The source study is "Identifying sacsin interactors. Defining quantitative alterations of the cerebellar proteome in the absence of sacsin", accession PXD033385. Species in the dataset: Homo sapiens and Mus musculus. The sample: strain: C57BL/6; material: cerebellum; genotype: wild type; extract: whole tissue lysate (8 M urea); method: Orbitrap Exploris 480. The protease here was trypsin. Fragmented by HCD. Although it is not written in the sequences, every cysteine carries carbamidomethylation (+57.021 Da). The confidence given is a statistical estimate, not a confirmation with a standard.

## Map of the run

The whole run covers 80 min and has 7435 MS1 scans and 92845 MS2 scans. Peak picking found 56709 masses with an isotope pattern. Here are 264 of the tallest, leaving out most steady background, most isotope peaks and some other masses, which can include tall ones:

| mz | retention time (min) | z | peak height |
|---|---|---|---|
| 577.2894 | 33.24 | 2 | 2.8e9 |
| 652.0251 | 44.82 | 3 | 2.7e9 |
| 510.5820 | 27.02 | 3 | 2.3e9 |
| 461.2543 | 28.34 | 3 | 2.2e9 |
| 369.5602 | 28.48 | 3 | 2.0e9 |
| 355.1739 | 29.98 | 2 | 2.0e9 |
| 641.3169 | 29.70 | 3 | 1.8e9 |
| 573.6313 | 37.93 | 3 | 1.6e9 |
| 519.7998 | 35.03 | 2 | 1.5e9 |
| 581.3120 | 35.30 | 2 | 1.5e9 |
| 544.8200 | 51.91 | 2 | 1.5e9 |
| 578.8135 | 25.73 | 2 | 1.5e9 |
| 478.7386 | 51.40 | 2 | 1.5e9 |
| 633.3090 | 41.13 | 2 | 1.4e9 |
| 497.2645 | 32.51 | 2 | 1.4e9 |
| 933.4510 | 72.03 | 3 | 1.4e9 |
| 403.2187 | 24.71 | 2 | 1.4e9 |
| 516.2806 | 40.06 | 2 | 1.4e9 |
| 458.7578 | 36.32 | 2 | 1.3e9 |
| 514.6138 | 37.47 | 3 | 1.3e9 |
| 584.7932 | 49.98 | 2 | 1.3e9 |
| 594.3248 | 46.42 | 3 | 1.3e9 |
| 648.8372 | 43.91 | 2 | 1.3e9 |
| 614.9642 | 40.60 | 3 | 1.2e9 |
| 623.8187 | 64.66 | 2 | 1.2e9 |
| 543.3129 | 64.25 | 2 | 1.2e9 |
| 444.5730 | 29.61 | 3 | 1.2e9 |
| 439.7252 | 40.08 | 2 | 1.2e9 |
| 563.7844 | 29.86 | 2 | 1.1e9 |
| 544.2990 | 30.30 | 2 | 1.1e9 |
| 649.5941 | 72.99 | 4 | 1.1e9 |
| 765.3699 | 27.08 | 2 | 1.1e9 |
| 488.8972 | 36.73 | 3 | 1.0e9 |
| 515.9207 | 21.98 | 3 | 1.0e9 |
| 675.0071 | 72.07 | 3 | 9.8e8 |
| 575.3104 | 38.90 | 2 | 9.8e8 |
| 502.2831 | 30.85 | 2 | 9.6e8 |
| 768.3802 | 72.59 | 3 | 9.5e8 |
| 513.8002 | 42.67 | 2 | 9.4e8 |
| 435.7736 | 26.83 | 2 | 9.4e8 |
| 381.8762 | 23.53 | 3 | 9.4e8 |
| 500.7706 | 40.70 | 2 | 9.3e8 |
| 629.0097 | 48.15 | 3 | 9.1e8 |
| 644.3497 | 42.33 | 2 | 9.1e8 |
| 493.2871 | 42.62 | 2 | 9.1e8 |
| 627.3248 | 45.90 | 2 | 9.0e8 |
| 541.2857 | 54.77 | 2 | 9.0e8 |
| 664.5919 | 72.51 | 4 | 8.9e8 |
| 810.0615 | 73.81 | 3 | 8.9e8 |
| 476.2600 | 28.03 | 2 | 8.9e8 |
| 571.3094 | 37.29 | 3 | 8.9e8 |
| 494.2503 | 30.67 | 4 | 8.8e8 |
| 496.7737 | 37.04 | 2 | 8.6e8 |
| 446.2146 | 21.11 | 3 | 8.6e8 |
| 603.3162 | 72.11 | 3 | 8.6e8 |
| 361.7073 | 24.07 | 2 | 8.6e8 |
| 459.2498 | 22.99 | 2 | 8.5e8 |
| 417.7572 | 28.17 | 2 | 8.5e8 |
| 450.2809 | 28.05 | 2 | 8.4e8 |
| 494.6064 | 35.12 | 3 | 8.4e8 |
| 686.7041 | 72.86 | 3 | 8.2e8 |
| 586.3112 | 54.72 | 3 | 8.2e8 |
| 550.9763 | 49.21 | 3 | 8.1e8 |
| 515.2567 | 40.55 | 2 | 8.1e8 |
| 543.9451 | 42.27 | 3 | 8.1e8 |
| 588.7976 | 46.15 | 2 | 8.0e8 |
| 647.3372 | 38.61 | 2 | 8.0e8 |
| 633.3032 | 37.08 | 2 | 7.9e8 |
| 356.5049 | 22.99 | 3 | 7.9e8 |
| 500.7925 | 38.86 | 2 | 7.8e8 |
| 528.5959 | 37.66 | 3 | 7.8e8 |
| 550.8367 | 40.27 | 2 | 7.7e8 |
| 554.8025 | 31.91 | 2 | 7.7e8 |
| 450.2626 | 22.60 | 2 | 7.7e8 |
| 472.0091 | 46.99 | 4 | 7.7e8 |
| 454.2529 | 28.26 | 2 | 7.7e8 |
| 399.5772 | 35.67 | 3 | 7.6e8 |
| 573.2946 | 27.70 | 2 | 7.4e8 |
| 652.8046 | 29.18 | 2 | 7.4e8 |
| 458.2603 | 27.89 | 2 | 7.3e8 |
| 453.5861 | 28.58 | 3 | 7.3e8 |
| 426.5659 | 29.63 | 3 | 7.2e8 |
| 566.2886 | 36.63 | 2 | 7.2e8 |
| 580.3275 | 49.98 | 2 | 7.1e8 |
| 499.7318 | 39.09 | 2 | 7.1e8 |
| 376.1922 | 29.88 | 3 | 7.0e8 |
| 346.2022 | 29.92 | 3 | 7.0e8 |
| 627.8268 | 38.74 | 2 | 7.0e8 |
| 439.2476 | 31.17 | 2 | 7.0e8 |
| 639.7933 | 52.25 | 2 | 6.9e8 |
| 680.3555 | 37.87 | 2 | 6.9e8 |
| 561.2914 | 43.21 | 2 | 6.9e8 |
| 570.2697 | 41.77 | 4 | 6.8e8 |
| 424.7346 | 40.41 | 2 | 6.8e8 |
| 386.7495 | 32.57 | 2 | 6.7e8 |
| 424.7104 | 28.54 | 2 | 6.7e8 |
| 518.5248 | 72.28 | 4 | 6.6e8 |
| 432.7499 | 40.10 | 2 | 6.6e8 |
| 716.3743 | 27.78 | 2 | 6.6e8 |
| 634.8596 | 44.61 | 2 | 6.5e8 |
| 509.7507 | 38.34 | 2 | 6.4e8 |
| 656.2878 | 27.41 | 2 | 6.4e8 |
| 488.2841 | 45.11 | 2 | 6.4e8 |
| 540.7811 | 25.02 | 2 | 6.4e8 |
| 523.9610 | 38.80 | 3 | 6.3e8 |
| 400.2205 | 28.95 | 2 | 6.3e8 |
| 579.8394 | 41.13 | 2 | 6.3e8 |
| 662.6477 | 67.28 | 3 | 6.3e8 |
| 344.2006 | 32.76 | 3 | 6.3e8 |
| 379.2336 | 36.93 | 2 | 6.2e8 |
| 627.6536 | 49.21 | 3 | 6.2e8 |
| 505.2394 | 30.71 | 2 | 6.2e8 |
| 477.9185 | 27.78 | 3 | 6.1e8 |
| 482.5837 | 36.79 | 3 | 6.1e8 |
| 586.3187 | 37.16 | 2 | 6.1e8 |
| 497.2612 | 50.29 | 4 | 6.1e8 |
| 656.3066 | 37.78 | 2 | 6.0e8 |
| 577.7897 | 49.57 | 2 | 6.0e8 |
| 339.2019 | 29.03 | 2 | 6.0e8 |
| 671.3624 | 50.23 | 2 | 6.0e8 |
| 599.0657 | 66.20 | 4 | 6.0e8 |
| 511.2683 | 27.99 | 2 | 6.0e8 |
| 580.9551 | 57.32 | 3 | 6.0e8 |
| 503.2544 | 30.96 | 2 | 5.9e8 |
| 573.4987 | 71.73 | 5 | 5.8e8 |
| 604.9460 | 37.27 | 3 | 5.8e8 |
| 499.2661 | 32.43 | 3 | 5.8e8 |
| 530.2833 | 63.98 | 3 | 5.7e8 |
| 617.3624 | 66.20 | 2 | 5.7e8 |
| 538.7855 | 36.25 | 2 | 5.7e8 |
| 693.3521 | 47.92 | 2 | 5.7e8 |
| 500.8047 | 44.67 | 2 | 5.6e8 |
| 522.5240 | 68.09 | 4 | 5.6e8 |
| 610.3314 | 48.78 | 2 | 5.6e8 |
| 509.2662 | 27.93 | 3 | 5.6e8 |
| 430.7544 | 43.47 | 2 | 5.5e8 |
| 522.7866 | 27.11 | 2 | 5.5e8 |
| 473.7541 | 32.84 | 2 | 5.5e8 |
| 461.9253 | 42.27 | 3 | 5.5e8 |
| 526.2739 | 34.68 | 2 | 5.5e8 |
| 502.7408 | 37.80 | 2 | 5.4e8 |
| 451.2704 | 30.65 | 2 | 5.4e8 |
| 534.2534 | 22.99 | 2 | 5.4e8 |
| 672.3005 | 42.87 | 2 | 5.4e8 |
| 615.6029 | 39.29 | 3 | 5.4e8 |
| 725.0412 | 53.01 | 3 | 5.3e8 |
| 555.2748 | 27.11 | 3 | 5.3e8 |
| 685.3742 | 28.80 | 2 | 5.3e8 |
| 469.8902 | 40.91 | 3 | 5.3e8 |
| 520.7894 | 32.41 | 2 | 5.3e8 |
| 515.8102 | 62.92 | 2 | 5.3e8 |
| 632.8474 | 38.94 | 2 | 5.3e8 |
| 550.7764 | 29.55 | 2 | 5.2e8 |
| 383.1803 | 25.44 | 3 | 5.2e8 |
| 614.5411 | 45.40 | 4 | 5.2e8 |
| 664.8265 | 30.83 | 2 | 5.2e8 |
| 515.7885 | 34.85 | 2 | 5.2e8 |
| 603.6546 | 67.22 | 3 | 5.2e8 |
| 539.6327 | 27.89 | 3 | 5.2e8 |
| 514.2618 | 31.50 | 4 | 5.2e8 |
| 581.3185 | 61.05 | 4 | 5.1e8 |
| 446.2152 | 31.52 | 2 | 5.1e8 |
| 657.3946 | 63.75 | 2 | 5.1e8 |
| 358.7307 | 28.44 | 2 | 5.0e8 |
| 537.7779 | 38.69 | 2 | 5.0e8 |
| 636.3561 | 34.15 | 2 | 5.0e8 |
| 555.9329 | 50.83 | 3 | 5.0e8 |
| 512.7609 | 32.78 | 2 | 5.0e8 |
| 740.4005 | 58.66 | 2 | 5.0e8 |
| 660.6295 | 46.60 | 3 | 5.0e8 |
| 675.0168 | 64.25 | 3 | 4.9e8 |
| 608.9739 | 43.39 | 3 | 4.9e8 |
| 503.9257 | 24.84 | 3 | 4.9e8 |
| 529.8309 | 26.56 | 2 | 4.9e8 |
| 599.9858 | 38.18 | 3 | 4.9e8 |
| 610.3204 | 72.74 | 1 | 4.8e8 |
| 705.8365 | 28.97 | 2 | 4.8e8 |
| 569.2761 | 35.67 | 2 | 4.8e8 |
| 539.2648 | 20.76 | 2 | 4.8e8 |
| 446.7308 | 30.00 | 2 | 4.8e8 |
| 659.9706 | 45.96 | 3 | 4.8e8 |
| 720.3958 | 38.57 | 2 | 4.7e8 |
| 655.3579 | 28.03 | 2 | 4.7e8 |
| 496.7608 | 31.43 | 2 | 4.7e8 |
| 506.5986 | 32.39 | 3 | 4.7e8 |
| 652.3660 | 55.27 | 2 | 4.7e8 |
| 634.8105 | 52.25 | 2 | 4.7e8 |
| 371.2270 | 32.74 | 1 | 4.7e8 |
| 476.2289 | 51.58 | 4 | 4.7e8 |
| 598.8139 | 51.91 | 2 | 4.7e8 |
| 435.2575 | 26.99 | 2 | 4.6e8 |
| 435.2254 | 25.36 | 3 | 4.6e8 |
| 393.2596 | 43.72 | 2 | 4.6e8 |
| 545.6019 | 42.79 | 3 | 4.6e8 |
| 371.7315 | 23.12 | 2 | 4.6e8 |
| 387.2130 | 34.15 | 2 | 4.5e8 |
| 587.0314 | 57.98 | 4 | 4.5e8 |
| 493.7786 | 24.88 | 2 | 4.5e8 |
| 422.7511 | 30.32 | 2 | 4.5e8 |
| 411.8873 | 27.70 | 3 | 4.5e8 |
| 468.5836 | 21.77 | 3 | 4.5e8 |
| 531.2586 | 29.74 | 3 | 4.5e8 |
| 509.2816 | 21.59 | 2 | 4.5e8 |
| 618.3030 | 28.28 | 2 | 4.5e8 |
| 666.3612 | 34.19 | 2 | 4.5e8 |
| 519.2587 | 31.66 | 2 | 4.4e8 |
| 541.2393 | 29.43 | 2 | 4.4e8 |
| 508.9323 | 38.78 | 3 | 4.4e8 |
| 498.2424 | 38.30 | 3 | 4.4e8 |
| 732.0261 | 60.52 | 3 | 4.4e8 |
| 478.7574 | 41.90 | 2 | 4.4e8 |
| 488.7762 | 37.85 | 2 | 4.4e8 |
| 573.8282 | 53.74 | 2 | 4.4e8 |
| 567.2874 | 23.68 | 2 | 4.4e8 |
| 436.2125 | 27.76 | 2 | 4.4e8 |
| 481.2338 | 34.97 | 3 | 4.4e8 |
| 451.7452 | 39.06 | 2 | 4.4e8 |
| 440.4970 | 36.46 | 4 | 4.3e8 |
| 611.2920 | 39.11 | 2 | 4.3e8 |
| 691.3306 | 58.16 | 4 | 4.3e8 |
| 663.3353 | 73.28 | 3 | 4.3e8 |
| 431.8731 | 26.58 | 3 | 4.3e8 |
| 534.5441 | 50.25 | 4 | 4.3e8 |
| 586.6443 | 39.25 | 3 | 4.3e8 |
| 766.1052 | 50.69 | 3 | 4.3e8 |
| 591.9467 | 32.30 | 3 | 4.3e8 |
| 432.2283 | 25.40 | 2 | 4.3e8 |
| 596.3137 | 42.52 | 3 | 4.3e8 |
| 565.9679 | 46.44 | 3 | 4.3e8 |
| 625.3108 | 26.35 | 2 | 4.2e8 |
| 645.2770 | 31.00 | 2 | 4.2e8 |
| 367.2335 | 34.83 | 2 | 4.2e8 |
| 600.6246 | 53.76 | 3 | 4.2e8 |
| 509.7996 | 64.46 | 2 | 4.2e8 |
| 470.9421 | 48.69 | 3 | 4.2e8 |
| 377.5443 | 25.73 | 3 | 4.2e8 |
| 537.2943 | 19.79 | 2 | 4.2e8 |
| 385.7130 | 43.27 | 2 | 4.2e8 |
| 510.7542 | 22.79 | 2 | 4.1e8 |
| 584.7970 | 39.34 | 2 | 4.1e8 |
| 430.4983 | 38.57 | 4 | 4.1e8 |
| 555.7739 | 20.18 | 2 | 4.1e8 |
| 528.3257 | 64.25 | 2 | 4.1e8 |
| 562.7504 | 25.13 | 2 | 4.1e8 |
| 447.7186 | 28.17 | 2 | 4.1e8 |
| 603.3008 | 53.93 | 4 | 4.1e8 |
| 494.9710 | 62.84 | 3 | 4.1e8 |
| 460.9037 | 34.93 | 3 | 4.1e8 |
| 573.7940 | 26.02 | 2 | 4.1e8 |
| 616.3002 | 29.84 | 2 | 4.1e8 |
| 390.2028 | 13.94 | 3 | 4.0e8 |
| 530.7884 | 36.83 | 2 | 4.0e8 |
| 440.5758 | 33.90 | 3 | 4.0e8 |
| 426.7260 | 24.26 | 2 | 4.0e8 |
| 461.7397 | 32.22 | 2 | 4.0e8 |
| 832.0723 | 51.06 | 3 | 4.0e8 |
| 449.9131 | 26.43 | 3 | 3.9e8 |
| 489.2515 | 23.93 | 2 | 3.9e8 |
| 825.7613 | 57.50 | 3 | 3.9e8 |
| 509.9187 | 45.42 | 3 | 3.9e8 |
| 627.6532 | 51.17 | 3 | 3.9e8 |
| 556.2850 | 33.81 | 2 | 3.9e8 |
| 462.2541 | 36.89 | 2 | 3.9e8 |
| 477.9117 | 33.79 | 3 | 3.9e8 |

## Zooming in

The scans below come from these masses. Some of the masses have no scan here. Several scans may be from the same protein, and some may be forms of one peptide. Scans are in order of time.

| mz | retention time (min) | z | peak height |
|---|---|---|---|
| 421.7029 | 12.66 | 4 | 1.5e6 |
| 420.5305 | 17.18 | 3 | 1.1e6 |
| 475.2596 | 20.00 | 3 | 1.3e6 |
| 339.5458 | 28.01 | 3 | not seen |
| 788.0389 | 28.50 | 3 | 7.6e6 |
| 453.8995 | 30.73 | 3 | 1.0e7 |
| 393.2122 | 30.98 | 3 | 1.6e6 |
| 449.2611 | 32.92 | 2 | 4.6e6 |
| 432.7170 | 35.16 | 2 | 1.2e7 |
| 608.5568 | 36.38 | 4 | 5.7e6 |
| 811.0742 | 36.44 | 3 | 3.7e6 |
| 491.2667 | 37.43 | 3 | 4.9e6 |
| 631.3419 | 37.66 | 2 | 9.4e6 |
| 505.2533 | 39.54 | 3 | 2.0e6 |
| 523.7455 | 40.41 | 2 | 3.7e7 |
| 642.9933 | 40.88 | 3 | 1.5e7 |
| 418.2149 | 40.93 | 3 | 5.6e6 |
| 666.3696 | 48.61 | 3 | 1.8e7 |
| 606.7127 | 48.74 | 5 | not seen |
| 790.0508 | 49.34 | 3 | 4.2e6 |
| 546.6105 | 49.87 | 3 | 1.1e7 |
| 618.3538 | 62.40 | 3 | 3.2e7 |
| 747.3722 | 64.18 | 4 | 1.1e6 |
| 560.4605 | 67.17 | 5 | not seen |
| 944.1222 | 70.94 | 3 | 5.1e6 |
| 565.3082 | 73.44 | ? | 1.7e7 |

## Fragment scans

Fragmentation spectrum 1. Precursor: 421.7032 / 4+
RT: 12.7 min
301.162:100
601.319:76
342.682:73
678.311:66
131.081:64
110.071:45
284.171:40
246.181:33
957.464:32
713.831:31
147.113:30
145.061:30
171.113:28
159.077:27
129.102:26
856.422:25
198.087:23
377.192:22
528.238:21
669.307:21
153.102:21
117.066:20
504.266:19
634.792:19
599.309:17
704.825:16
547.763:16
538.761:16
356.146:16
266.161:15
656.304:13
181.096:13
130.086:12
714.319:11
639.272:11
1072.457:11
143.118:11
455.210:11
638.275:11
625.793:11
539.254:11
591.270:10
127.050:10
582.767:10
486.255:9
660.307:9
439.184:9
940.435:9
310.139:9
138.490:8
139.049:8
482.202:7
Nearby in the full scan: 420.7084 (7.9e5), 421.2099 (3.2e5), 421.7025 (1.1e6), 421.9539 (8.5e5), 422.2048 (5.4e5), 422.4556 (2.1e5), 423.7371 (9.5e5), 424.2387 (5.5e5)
Top hit: LGSASSSHTSIQEN[+0.9840]HK
Probability: 0.98
Not ruled out: none found
Peak identities:
147.113  y(1)
284.171  y(2)
528.238  y(4)
656.304  y(5)
856.422  y(7)
957.464  y(8)
547.763  y(9)++
634.792  y(11)++
678.311  y(12)++
713.831  y(13)++
171.113  b(2)
129.102  y(1)-H2O
130.086  y(1)-NH3
266.161  y(2)-H2O
639.272  y(5)-NH3
940.435  y(8)-NH3
538.761  y(9)-H2O++
539.254  y(9)-NH3++
582.767  y(10)-NH3++
625.793  y(11)-H2O++
669.307  y(12)-H2O++
704.825  y(13)-H2O++
153.102  b(2)-H2O
143.118  a(2)
117.066  internal GS-CO
127.050  internal GS-H2O
131.081  internal SA-CO
145.061  internal GS
159.077  internal SA
110.071  H immonium

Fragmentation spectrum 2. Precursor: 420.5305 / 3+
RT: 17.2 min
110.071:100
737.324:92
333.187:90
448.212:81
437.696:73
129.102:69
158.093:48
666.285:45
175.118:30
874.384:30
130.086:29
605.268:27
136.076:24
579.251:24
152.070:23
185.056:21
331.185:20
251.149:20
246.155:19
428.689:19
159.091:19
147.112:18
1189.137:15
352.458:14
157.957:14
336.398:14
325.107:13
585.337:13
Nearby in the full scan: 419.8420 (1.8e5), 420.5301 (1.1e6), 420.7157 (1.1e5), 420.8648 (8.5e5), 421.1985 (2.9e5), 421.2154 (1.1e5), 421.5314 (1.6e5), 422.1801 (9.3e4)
Top hit: NASIHASMDSAR
Probability: 0.99
Not ruled out: none found
Peak identities:
175.118  y(1)
246.155  y(2)
333.187  y(3)
448.212  y(4)
579.251  y(5)
666.285  y(6)
737.324  y(7)
874.384  y(8)
437.696  y(8)++
428.689  y(8)-H2O++
158.093  a(2)
251.149  internal IH
110.071  H immonium

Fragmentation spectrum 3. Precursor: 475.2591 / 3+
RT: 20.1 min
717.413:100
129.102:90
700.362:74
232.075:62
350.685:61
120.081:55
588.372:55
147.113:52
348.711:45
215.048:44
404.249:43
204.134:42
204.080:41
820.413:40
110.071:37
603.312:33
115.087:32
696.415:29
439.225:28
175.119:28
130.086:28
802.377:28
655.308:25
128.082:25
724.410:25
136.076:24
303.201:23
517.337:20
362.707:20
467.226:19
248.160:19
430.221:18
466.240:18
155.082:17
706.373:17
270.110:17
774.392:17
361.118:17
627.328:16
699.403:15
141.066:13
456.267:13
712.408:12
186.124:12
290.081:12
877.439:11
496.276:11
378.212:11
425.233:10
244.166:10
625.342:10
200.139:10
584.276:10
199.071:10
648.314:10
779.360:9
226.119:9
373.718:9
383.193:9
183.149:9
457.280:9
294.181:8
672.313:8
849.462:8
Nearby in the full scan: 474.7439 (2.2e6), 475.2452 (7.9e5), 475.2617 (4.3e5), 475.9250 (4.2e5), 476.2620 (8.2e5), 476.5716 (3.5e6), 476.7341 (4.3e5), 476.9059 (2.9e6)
Top hit: GRKEPGVPGELER
Probability: 0.90
Not ruled out: none found
Peak identities:
175.119  y(1)
603.312  y(5)
700.362  y(6)
350.685  y(6)++
625.342  b(6)
724.410  b(7)
362.707  b(7)++
696.415  a(7)

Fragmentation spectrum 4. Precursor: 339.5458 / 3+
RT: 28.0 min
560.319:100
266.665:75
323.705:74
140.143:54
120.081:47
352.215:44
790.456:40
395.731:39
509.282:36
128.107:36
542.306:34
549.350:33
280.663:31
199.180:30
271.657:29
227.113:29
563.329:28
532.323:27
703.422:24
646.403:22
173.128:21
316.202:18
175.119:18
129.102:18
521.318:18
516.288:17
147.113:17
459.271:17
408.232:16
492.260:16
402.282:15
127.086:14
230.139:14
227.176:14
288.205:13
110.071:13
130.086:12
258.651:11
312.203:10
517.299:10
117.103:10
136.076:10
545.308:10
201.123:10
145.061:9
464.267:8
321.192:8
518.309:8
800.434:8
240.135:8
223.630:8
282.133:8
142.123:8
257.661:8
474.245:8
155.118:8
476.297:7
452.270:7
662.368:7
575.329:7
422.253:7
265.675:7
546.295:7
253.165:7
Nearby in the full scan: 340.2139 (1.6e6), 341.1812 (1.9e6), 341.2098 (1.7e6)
Top hit: ILSGPFVRK
Probability: 0.99
Not ruled out: none found
Peak identities:
147.113  y(1)
402.282  y(3)
549.350  y(4)
646.403  y(5)
323.705  y(5)++
703.422  y(6)
352.215  y(6)++
790.456  y(7)
395.731  y(7)++
452.270  y(8)++
227.176  b(2)
129.102  y(1)-H2O
130.086  y(1)-NH3
532.323  y(4)-NH3
266.665  y(4)-NH3++
199.180  a(2)
120.081  F immonium

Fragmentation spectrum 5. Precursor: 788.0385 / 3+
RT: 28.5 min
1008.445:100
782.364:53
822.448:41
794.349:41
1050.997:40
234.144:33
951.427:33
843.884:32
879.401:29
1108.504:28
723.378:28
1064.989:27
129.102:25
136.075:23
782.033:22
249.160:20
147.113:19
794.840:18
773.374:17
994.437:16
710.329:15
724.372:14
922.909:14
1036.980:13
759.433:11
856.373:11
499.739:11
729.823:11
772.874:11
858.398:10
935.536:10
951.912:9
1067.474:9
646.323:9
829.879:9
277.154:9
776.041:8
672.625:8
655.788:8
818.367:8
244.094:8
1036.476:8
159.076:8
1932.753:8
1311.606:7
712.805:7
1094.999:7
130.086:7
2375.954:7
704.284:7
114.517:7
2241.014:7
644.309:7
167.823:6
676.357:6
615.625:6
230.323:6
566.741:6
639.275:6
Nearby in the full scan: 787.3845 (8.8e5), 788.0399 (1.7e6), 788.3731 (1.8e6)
Top hit: RQAQQDRDEMAEEVASGNLSK
Probability: 0.99
Not ruled out: none found
Peak identities:
147.113  y(1)
234.144  y(2)
676.357  y(7)
499.739  b(8)++
729.823  b(12)++
794.349  b(13)++
843.884  b(14)++
879.401  b(15)++
922.909  b(16)++
951.427  b(17)++
1008.445  b(18)++
1064.989  b(19)++
1108.504  b(20)++
129.102  y(1)-H2O
130.086  y(1)-NH3
1094.999  y(20)-NH3++
710.329  b(6)-NH3
1311.606  b(11)-H2O
782.033  p-H2O+++
782.364  p-NH3+++
159.076  internal AS
244.094  internal QD

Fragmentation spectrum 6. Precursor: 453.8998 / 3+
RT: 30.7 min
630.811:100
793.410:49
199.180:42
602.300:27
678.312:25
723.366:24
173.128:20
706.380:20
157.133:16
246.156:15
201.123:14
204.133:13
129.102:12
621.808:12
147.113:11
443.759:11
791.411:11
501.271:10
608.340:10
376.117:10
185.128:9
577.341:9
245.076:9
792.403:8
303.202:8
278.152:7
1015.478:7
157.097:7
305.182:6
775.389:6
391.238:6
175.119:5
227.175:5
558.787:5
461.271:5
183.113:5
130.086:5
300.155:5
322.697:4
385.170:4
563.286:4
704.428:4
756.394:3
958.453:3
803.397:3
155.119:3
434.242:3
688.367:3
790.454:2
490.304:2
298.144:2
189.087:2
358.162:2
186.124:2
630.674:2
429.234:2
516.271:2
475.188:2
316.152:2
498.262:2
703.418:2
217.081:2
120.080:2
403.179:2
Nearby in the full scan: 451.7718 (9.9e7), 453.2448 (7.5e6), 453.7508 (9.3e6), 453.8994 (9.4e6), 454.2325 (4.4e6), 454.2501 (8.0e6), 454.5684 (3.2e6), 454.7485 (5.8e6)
Top hit: VGSDDLERIEAR
Probability: 0.99
Not ruled out: none found
Peak identities:
175.119  y(1)
246.156  y(2)
322.697  y(5)++
443.759  y(7)++
501.271  y(8)++
558.787  y(9)++
602.300  y(10)++
630.811  y(11)++
157.097  b(2)
756.394  y(6)-NH3
621.808  y(11)-H2O++
129.102  a(2)
358.162  internal DLE

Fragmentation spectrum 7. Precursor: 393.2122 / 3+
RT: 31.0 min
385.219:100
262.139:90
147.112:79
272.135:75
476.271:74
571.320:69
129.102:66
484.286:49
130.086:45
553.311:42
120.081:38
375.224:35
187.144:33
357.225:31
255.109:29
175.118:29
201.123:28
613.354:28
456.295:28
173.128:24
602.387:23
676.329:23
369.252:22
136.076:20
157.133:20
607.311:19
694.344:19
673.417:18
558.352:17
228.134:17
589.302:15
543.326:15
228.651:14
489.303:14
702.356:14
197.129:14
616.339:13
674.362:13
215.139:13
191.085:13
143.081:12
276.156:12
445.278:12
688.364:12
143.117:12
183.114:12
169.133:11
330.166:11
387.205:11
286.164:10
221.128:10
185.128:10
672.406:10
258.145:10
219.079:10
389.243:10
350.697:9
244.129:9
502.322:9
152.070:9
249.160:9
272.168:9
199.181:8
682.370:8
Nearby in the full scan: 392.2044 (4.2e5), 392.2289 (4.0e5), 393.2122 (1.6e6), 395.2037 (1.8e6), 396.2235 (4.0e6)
Top hit: DRIVSMTLDK
Probability: 0.99
Not ruled out: none found
Peak identities:
147.112  y(1)
262.139  y(2)
375.224  y(3)
476.271  y(4)
607.311  y(5)
694.344  y(6)
272.135  b(2)
385.219  b(3)
484.286  b(4)
571.320  b(5)
286.164  b(5)++
702.356  b(6)
129.102  y(1)-H2O
130.086  y(1)-NH3
244.129  y(2)-H2O
589.302  y(5)-H2O
676.329  y(6)-H2O
255.109  b(2)-NH3
553.311  b(5)-H2O
357.225  a(3)
456.295  a(4)
543.326  a(5)
674.362  a(6)
387.205  p-H2O+++
187.144  internal TL-CO
191.085  internal SM-CO
197.129  internal TL-H2O
215.139  internal TL
219.079  internal SM
330.166  internal TLD

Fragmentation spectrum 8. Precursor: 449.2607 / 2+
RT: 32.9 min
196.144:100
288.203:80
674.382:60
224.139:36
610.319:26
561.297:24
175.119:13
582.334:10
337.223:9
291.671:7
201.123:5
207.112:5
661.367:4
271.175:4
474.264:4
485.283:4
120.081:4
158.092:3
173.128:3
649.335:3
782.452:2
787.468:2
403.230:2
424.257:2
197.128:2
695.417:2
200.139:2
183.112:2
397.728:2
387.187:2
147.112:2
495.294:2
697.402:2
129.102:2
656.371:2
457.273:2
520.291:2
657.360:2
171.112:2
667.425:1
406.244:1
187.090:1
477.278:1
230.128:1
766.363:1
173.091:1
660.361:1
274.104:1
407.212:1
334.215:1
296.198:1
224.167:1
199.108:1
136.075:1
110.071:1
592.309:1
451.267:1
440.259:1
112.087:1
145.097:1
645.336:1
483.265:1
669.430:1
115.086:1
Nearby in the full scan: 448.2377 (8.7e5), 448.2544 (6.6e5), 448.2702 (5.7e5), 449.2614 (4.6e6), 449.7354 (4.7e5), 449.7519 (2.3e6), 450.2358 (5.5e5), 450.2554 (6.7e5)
Top hit: not identified

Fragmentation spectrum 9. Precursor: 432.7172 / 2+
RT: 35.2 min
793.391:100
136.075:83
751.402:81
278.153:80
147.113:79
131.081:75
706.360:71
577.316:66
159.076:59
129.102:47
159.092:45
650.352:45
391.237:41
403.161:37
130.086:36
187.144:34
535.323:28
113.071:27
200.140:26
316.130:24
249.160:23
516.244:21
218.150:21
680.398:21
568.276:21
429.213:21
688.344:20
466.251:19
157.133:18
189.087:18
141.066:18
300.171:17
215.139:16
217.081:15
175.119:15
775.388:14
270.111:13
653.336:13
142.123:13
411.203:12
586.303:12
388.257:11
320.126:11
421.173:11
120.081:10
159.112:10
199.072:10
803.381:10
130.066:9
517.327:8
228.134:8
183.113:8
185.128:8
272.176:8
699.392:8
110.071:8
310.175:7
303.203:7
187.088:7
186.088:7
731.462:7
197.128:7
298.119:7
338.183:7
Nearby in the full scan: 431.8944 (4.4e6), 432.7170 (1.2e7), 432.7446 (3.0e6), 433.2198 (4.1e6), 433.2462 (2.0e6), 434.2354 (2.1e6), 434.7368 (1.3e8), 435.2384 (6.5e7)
Top hit: ASEWLMK
Probability: 0.99
Not ruled out: none found
Peak identities:
147.113  y(1)
278.153  y(2)
391.237  y(3)
577.316  y(4)
706.360  y(5)
793.391  y(6)
159.076  b(2)
129.102  y(1)-H2O
130.086  y(1)-NH3
688.344  y(5)-H2O
775.388  y(6)-H2O
141.066  b(2)-H2O
270.111  b(3)-H2O
131.081  a(2)
189.087  internal SE-CO
199.072  internal SE-H2O
217.081  internal SE
272.176  internal WL-CO
298.119  internal EW-H2O
300.171  internal WL
316.130  internal EW
403.161  internal SEW
411.203  internal EWL-H2O
429.213  internal EWL
516.244  internal SEWL
159.092  W immonium
Looks chimeric with: ITDFGLAK/2 at m/z 432.74, with b(2) 215.139, y(2) 218.150, y(4) 388.257, y(5) 535.323, y(6) 650.352, y(7) 751.402

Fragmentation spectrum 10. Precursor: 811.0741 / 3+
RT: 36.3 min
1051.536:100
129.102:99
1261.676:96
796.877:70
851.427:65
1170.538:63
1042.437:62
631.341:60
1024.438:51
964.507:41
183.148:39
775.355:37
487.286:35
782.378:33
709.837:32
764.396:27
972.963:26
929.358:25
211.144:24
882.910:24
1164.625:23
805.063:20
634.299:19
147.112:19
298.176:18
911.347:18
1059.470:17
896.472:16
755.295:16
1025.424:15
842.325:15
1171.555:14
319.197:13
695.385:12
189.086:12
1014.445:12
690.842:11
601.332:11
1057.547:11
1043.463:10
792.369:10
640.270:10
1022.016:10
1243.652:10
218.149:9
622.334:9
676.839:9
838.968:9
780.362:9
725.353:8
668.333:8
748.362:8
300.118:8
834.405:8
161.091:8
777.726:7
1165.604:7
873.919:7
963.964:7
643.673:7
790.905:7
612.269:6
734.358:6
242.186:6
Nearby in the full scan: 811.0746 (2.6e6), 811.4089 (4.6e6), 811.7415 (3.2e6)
Top hit: TSEANHDSSLKPLSISYNPATAK
Probability: 0.99
Not ruled out: none found
Peak identities:
147.112  y(1)
218.149  y(2)
319.197  y(3)
487.286  y(5)
601.332  y(6)
764.396  y(7)
851.427  y(8)
964.507  y(9)
1051.536  y(10)
1164.625  y(11)
1261.676  y(12)
631.341  y(12)++
695.385  y(13)++
838.968  y(16)++
896.472  y(17)++
1022.016  y(19)++
1057.547  y(20)++
1165.604  y(22)++
189.086  b(2)
640.270  b(6)
755.295  b(7)
842.325  b(8)
929.358  b(9)
1042.437  b(10)
1170.538  b(11)
634.299  b(12)++
690.842  b(13)++
734.358  b(14)++
790.905  b(15)++
834.405  b(16)++
972.963  b(18)++
129.102  y(1)-H2O
1243.652  y(12)-H2O
622.334  y(12)-H2O++
300.118  b(3)-H2O
911.347  b(9)-H2O
1024.438  b(10)-H2O
1025.424  b(10)-NH3
725.353  b(14)-H2O++
782.378  b(15)-NH3++
963.964  b(18)-H2O++
161.091  a(2)
612.269  a(6)
1014.445  a(10)
805.063  p-H2O+++
183.148  internal PL-CO
211.144  internal PL
242.186  internal LK
298.176  internal PLS

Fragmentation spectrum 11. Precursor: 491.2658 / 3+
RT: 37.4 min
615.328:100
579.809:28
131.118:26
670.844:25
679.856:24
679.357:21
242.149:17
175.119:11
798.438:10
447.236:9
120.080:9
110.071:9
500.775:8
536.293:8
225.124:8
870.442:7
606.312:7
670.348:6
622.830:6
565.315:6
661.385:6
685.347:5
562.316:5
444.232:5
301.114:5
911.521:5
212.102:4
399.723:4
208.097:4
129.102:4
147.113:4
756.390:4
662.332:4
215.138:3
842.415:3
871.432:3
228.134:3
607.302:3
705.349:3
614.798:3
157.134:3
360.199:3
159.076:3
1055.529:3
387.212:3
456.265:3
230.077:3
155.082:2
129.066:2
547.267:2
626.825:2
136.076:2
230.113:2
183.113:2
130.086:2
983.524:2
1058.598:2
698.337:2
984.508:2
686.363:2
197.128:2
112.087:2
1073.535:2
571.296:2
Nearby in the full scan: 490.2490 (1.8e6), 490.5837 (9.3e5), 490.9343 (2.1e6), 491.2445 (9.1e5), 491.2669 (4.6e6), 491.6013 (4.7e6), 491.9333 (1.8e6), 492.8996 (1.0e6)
Top hit: INDAFLHVMQRK
Probability: 0.99
Not ruled out: none found
Peak identities:
147.113  y(1)
562.316  y(4)
661.385  y(5)
798.438  y(6)
399.723  y(6)++
911.521  y(7)
456.265  y(7)++
1058.598  y(8)
565.315  y(9)++
622.830  y(10)++
679.856  y(11)++
228.134  b(2)
129.102  y(1)-H2O
130.086  y(1)-NH3
670.844  y(11)-H2O++
301.114  internal NDA
110.071  H immonium
112.087  R-NH3 immonium
120.080  F immonium

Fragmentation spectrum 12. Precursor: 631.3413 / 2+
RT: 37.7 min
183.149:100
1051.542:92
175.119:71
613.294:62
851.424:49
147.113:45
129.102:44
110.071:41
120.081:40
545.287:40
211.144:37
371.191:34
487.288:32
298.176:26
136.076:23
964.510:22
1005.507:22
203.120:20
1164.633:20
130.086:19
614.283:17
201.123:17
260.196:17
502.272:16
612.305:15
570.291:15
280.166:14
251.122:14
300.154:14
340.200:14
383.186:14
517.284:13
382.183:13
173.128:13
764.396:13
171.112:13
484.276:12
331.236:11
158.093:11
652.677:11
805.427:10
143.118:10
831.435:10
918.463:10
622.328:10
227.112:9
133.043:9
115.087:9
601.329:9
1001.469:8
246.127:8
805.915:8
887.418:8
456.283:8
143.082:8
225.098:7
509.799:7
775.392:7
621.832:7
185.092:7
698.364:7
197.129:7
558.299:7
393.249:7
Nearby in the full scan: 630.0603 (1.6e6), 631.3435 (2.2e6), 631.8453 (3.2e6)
Compared with scan 10, the neutral mass is about 1169.53 Da lighter. Recurring here: scan 10's y(1), y(5), y(6), y(7), y(8), y(9), y(10) and y(11).
Top hit: PLSISYNPATAK
Probability: 0.99
Not ruled out: none found
Peak identities:
147.113  y(1)
487.288  y(5)
601.329  y(6)
764.396  y(7)
851.424  y(8)
964.510  y(9)
1051.542  y(10)
1164.633  y(11)
211.144  b(2)
298.176  b(3)
775.392  b(7)
129.102  y(1)-H2O
130.086  y(1)-NH3
201.123  y(2)-NH3
280.166  b(3)-H2O
393.249  b(4)-H2O
183.149  a(2)
136.076  Y immonium

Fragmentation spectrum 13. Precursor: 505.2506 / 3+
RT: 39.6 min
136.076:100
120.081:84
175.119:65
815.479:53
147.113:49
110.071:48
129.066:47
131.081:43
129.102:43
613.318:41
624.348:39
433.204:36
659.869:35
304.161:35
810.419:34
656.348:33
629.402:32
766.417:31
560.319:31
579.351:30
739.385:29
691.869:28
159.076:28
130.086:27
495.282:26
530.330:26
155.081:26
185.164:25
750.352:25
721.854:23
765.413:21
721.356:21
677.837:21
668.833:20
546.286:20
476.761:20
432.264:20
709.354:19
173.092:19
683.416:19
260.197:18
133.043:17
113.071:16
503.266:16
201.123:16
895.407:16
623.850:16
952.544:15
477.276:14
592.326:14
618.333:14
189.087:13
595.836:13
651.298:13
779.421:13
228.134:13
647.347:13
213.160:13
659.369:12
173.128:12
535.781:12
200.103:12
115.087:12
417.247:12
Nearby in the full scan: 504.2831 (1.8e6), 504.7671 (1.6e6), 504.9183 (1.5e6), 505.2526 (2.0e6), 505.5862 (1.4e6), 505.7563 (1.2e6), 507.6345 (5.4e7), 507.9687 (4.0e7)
Top hit: GAQFSVNYSQGSLR
Probability: 0.90
Not ruled out: none found
Peak identities:
175.119  y(1)
432.264  y(4)
560.319  y(5)
647.347  y(6)
810.419  y(7)
129.066  b(2)
503.266  y(9)-H2O++
120.081  F immonium
136.076  Y immonium
Looks chimeric with: ASEGSEHWVLIER/3 at m/z 504.92, with b(2) 159.076, y(2) 304.161, y(3) 417.247, y(4) 530.330, y(5) 629.402, y(6) 815.479, y(7) 952.544

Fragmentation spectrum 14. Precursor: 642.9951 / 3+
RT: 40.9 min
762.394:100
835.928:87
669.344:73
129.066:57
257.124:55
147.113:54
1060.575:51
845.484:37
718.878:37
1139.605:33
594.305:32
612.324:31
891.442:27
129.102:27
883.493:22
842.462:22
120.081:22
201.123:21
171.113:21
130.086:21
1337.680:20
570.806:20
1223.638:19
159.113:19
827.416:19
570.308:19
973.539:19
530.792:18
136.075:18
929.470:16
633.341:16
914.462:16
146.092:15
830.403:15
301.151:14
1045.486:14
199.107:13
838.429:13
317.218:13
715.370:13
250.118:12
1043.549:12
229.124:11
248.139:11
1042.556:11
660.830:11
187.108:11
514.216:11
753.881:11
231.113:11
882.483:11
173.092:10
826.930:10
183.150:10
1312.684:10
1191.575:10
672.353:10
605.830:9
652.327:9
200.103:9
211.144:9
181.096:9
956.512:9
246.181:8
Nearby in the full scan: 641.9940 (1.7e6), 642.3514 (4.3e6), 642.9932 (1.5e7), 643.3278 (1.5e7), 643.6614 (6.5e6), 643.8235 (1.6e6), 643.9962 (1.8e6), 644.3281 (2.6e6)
Against scan 13, this peptide measures about 413.23 Da heavier. The peaks in common include that scan's b(2). Moved by the same mass: that scan's y(4) to 845.484 (y(8) here), y(5) to 973.539 (y(9) here), y(6) to 1060.575 (y(10) here), y(7) to 1223.638 (y(11) here).
Top hit: GAQFSVNYSQGSLRDAVK
Probability: 0.99
Not ruled out: none found
Peak identities:
147.113  y(1)
246.181  y(2)
317.218  y(3)
159.113  y(3)++
845.484  y(8)
973.539  y(9)
1060.575  y(10)
530.792  y(10)++
1223.638  y(11)
612.324  y(11)++
1337.680  y(12)
669.344  y(12)++
718.878  y(13)++
762.394  y(14)++
835.928  y(15)++
129.066  b(2)
257.124  b(3)
129.102  y(1)-H2O
130.086  y(1)-NH3
956.512  y(9)-NH3
1042.556  y(10)-H2O
1043.549  y(10)-NH3
660.830  y(12)-NH3++
753.881  y(14)-NH3++
826.930  y(15)-H2O++
827.416  y(15)-NH3++
891.442  y(16)-NH3++
171.113  internal AV
187.108  internal SV
200.103  internal AQ
201.123  internal SL
301.151  internal SVN
120.081  F immonium
136.075  Y immonium

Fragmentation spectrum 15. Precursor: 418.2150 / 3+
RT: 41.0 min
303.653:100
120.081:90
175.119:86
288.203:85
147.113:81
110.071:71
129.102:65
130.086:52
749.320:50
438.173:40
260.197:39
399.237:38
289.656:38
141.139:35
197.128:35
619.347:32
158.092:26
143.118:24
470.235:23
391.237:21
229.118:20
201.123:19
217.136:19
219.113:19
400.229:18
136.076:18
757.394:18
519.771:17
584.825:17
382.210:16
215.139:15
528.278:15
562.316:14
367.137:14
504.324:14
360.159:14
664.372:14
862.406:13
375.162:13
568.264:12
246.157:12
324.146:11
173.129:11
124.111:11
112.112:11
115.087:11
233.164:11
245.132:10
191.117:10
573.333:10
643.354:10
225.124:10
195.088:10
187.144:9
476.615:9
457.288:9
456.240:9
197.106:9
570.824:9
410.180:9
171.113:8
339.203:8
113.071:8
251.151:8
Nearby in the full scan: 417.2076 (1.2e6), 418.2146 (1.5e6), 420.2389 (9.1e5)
Top hit: HGDGAT[-18.0106]LDIMLK
Probability: 0.85
Not ruled out: none found
Peak identities:
147.113  y(1)
260.197  y(2)
391.237  y(3)
504.324  y(4)
619.347  y(5)
195.088  b(2)
367.137  b(4)
438.173  b(5)
749.320  b(8)
375.162  b(8)++
862.406  b(9)
129.102  y(1)-H2O
130.086  y(1)-NH3
399.237  y(7)-H2O++
410.180  a(5)
360.159  internal DIM
110.071  H immonium

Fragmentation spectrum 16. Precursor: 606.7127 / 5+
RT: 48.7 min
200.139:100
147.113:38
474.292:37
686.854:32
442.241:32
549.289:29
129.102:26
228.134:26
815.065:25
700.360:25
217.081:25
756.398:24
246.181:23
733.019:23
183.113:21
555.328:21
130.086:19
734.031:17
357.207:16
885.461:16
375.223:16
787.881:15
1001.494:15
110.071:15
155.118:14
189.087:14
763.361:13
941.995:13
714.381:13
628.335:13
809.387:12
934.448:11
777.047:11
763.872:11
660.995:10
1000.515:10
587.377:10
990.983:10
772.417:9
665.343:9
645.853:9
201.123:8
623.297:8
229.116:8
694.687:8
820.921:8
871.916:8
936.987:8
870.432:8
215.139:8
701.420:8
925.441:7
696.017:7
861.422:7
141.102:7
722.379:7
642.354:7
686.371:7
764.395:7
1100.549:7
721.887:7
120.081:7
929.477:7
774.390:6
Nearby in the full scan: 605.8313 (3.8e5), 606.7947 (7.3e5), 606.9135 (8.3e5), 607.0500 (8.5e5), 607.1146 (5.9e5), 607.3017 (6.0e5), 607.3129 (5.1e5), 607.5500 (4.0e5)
Top hit: DRVALSNMNVIDRKPYPDDENLVEVK
Probability: 0.99
Not ruled out: none found
Peak identities:
147.113  y(1)
246.181  y(2)
375.223  y(3)
474.292  y(4)
587.377  y(5)
701.420  y(6)
442.241  b(4)
555.328  b(5)
642.354  b(6)
756.398  b(7)
1001.494  b(9)
1100.549  b(10)
936.987  b(16)++
734.031  b(19)+++
777.047  b(20)+++
815.065  b(21)+++
129.102  y(1)-H2O
130.086  y(1)-NH3
764.395  y(13)-H2O++

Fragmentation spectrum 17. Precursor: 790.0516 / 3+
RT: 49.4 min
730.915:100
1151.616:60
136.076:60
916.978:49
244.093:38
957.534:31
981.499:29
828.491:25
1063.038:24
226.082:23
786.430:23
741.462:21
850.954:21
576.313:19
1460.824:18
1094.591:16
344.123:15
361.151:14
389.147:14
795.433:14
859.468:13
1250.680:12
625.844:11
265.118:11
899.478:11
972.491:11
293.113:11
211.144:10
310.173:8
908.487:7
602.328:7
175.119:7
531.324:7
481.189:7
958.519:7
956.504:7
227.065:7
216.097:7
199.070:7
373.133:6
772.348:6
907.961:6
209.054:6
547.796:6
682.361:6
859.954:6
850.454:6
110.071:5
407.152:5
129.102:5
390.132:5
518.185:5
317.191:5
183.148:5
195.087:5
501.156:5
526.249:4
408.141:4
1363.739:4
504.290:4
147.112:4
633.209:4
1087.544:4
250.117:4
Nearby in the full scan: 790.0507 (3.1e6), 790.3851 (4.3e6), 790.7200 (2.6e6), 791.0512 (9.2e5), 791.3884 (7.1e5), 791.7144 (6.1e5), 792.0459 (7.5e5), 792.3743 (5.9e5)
Top hit: ENYEDQEPLVGHESPITLAAR
Probability: 0.99
Not ruled out: none found
Peak identities:
175.119  y(1)
317.191  y(3)
531.324  y(5)
741.462  y(7)
828.491  y(8)
957.534  y(9)
1094.591  y(10)
547.796  y(10)++
1151.616  y(11)
576.313  y(11)++
1250.680  y(12)
625.844  y(12)++
1460.824  y(14)
730.915  y(14)++
795.433  y(15)++
859.468  y(16)++
916.978  y(17)++
981.499  y(18)++
1063.038  y(19)++
244.093  b(2)
407.152  b(3)
786.430  y(15)-H2O++
850.454  y(16)-H2O++
850.954  y(16)-NH3++
907.961  y(17)-H2O++
972.491  y(18)-H2O++
226.082  b(2)-H2O
227.065  b(2)-NH3
389.147  b(3)-H2O
390.132  b(3)-NH3
518.185  b(4)-H2O
633.209  b(5)-H2O
216.097  a(2)
183.148  internal PL-CO
195.087  internal GH
211.144  internal PL
265.118  internal YE-CO
293.113  internal YE
373.133  internal EDQ
408.141  internal YED
504.290  internal PLVGH
110.071  H immonium
136.076  Y immonium

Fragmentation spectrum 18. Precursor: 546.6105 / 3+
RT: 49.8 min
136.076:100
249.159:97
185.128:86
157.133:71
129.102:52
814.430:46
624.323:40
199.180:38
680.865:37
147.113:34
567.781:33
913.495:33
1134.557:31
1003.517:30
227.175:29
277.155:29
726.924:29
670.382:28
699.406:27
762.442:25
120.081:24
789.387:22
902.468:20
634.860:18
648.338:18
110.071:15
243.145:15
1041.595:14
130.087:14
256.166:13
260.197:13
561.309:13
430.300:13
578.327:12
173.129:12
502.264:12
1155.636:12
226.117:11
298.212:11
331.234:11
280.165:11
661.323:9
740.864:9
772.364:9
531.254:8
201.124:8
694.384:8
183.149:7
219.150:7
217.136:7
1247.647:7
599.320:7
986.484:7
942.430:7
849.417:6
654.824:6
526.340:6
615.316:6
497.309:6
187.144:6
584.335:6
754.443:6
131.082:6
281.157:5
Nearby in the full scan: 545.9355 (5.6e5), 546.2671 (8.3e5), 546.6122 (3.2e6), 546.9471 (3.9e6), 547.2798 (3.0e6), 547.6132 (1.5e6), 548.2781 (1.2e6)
Top hit: VTNGAFTGEISPGM[+15.9949]IK
Probability: 0.80
Not ruled out: none found
Peak identities:
147.113  y(1)
260.197  y(2)
561.309  y(5)
281.157  y(5)++
648.338  y(6)
201.124  b(2)
129.102  y(1)-H2O
130.087  y(1)-NH3
497.309  y(5)-CH4SO
249.159  y(5)-CH4SO++
173.129  a(2)
120.081  F immonium

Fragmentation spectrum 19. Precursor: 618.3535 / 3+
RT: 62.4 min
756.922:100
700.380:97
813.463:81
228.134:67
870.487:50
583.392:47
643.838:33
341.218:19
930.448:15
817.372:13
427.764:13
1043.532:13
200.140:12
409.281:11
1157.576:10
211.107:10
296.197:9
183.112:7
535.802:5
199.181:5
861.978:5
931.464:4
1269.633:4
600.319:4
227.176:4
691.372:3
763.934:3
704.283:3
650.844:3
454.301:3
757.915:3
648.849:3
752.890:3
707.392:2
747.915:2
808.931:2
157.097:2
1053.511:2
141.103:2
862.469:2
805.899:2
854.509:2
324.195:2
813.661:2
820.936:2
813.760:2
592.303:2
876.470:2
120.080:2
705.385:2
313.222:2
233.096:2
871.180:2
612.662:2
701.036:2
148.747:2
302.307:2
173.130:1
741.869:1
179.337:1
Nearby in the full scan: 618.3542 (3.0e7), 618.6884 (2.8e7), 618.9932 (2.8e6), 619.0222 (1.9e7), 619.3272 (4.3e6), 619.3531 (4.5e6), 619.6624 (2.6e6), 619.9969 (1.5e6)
Top hit: INIILSETDRDPLRVV
Probability: 0.99
Not ruled out: none found
Peak identities:
583.392  y(5)
427.764  y(7)++
535.802  y(9)++
600.319  y(10)++
643.838  y(11)++
700.380  y(12)++
756.922  y(13)++
813.463  y(14)++
870.487  y(15)++
228.134  b(2)
341.218  b(3)
454.301  b(4)
1269.633  y(11)-NH3
691.372  y(12)-H2O++
747.915  y(13)-H2O++
861.978  y(15)-NH3++
211.107  b(2)-NH3
324.195  b(3)-NH3
200.140  a(2)
313.222  a(3)
199.181  internal II-CO
227.176  internal II

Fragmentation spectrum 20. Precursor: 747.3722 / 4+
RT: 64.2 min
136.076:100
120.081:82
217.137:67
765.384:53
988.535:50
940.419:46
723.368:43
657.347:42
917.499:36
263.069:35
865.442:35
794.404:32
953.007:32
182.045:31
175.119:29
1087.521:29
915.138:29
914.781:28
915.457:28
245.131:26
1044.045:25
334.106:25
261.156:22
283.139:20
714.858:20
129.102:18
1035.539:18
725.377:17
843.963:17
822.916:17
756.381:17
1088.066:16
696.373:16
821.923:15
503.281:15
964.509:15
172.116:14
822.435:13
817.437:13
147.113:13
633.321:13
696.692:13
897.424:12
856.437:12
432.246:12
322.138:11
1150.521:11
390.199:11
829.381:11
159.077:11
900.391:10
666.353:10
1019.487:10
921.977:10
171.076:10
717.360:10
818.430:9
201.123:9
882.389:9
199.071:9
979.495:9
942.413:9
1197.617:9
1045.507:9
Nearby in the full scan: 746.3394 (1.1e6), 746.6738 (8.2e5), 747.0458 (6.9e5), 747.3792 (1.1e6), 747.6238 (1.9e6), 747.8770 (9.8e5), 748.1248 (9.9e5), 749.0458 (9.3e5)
Top hit: MLSGGFGYSPFLSITDGNMPATRPASRR
Probability: 0.90
Not ruled out: none found
Peak identities:
175.119  y(1)
657.347  y(12)++
714.858  y(13)++
765.384  y(14)++
821.923  y(15)++
865.442  y(16)++
921.977  y(17)++
1044.045  y(19)++
696.373  y(19)+++
725.377  y(20)+++
1197.617  y(22)++
914.781  y(26)+++
245.131  b(2)
900.391  b(9)
756.381  y(14)-H2O++
856.437  y(16)-H2O++
1035.539  y(19)-NH3++
882.389  b(9)-H2O
217.137  a(2)
159.077  internal AS
201.123  internal LS
120.081  F immonium
136.076  Y immonium

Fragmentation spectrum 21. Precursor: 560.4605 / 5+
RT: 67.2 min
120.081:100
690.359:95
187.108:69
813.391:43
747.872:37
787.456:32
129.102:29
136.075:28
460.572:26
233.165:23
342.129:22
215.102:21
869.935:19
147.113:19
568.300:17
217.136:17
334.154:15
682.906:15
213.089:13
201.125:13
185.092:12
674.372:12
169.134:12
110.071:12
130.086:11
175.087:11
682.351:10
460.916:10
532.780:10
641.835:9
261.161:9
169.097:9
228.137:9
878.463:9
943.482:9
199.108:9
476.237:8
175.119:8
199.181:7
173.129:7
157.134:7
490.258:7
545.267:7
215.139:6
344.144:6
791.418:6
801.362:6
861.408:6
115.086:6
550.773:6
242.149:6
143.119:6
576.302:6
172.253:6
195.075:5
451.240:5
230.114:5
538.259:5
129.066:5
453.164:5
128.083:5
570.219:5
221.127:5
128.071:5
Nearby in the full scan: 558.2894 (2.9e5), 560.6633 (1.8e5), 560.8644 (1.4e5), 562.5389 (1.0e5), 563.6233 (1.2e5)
Top hit: DVEPEDPMFLMDPFAIHRQHMSR
Probability: 0.99
Not ruled out: none found
Peak identities:
175.119  y(1)
476.237  y(7)++
532.780  y(8)++
568.300  y(9)++
641.835  y(10)++
690.359  y(11)++
460.572  y(11)+++
747.872  y(12)++
813.391  y(13)++
869.935  y(14)++
215.102  b(2)
344.144  b(3)
187.108  a(2)
185.092  internal DP-CO
213.089  internal DP
233.165  internal FL-CO
261.161  internal FL
342.129  internal PED
570.219  internal PEDPM
110.071  H immonium
120.081  F immonium

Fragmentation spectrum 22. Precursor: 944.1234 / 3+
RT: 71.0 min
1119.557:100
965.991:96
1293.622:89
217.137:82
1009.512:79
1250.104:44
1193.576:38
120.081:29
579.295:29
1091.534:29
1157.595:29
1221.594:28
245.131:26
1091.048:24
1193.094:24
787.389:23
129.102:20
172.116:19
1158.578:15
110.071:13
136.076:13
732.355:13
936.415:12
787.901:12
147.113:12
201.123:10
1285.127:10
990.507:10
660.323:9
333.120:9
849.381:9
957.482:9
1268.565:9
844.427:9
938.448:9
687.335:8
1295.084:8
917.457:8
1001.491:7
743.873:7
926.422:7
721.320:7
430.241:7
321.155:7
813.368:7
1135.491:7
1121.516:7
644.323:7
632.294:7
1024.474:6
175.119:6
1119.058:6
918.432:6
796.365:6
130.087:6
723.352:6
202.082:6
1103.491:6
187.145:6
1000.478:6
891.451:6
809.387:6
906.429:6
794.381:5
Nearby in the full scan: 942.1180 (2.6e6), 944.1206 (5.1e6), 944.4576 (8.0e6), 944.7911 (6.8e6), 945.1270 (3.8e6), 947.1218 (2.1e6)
Against scan 20, this peptide measures about 156.11 Da lighter. The peaks in common include scan 20's b(2) and y(1). Shifted by that mass, divided by the ion's charge: that scan's y(12)++ to 579.295 (y(11)++ here), y(14)++ to 687.335 (y(13)++ here), y(15)++ to 743.873 (y(14)++ here), y(16)++ to 787.389 (y(15)++ here), y(19)++ to 965.991 (y(18)++ here).
Top hit: MLSGGFGYSPFLSITDGNMPATRPASR
Probability: 0.99
Not ruled out: none found
Peak identities:
175.119  y(1)
430.241  y(4)
1157.595  y(11)
579.295  y(11)++
687.335  y(13)++
743.873  y(14)++
787.389  y(15)++
917.457  y(17)++
965.991  y(18)++
1009.512  y(19)++
1091.048  y(20)++
1119.557  y(21)++
1193.094  y(22)++
1221.594  y(23)++
1250.104  y(24)++
1293.622  y(25)++
245.131  b(2)
813.368  b(8)
1285.127  b(25)++
957.482  y(18)-NH3++
632.294  b(7)-H2O
217.137  a(2)
938.448  p-NH3+++
201.123  internal LS
202.082  internal SGG
120.081  F immonium
136.076  Y immonium

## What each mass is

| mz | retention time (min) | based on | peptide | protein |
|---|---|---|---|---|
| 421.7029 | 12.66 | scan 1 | LGSASSSHTSIQEN[+0.9840]HK | Camk4 |
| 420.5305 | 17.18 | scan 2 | NASIHASMDSAR | Plppr4 |
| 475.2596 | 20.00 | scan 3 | GRKEPGVPGELER | a variant or close relative of Myh14 |
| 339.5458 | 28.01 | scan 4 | ILSGPFVRK | Gart |
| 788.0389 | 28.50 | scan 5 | RQAQQDRDEMAEEVASGNLSK | Myh14 |
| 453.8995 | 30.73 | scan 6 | VGSDDLERIEAR | Psd2 |
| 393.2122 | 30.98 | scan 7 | DRIVSMTLDK | Stag1 (or a close relative) |
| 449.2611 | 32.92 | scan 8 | not assigned | - |
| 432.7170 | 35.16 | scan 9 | ASEWLMK | Myh14 |
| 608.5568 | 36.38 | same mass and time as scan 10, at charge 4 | TSEANHDSSLKPLSISYNPATAK | Ca1 |
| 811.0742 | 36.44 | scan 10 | TSEANHDSSLKPLSISYNPATAK | Ca1 |
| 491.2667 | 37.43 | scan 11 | INDAFLHVMQRK | Cryzl2 |
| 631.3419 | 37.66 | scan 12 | PLSISYNPATAK | Ca1 |
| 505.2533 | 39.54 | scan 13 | GAQFSVNYSQGSLR | Cryzl2 |
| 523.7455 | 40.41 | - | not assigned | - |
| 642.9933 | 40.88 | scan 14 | GAQFSVNYSQGSLRDAVK | Cryzl2 |
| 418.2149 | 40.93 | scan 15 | HGDGAT[-18.0106]LDIMLK | Npepps |
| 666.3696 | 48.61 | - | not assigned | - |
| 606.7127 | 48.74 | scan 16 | DRVALSNMNVIDRKPYPDDENLVEVK | Npepps (or a close relative) |
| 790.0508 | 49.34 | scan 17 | ENYEDQEPLVGHESPITLAAR | Tnks1bp1 |
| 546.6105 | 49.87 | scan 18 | VTNGAFTGEISPGM[+15.9949]IK (uncertain) | Tpi1, if the peptide is right |
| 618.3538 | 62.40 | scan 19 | INIILSETDRDPLRVV | Nif3l1 |
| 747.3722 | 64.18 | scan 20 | MLSGGFGYSPFLSITDGNMPATRPASRR | Mlf2 |
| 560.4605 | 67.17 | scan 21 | DVEPEDPMFLMDPFAIHRQHMSR | Mlf2 |
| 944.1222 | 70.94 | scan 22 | MLSGGFGYSPFLSITDGNMPATRPASR | Mlf2 |
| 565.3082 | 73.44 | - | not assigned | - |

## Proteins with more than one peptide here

- Scans 3, 5 and 9: 3 peptides of Myosin-14 (Myh14, Q6URW6) or of its close relatives.
- Scans 10 and 12: 2 peptides of Carbonic anhydrase 1 (Ca1, P13634). These scans cover residues 36-58 of its 261 residues.
- Scans 11, 13 and 14: 3 peptides of Quinone oxidoreductase-like protein 2 (Cryzl2, Q3UNZ8). These scans cover residues 209-226 and 329-340 of its 350 residues.
- Scans 15 and 16: 2 peptides of Puromycin-sensitive aminopeptidase (Npepps, Q11011). These scans cover residues 210-235 and 755-766 of its 920 residues. 1 of the peptides could also come from a close relative.
- Scans 20, 21 and 22: 3 peptides of Myeloid leukemia factor 2 (Mlf2, Q99KX1). These scans cover residues 7-57 of its 247 residues.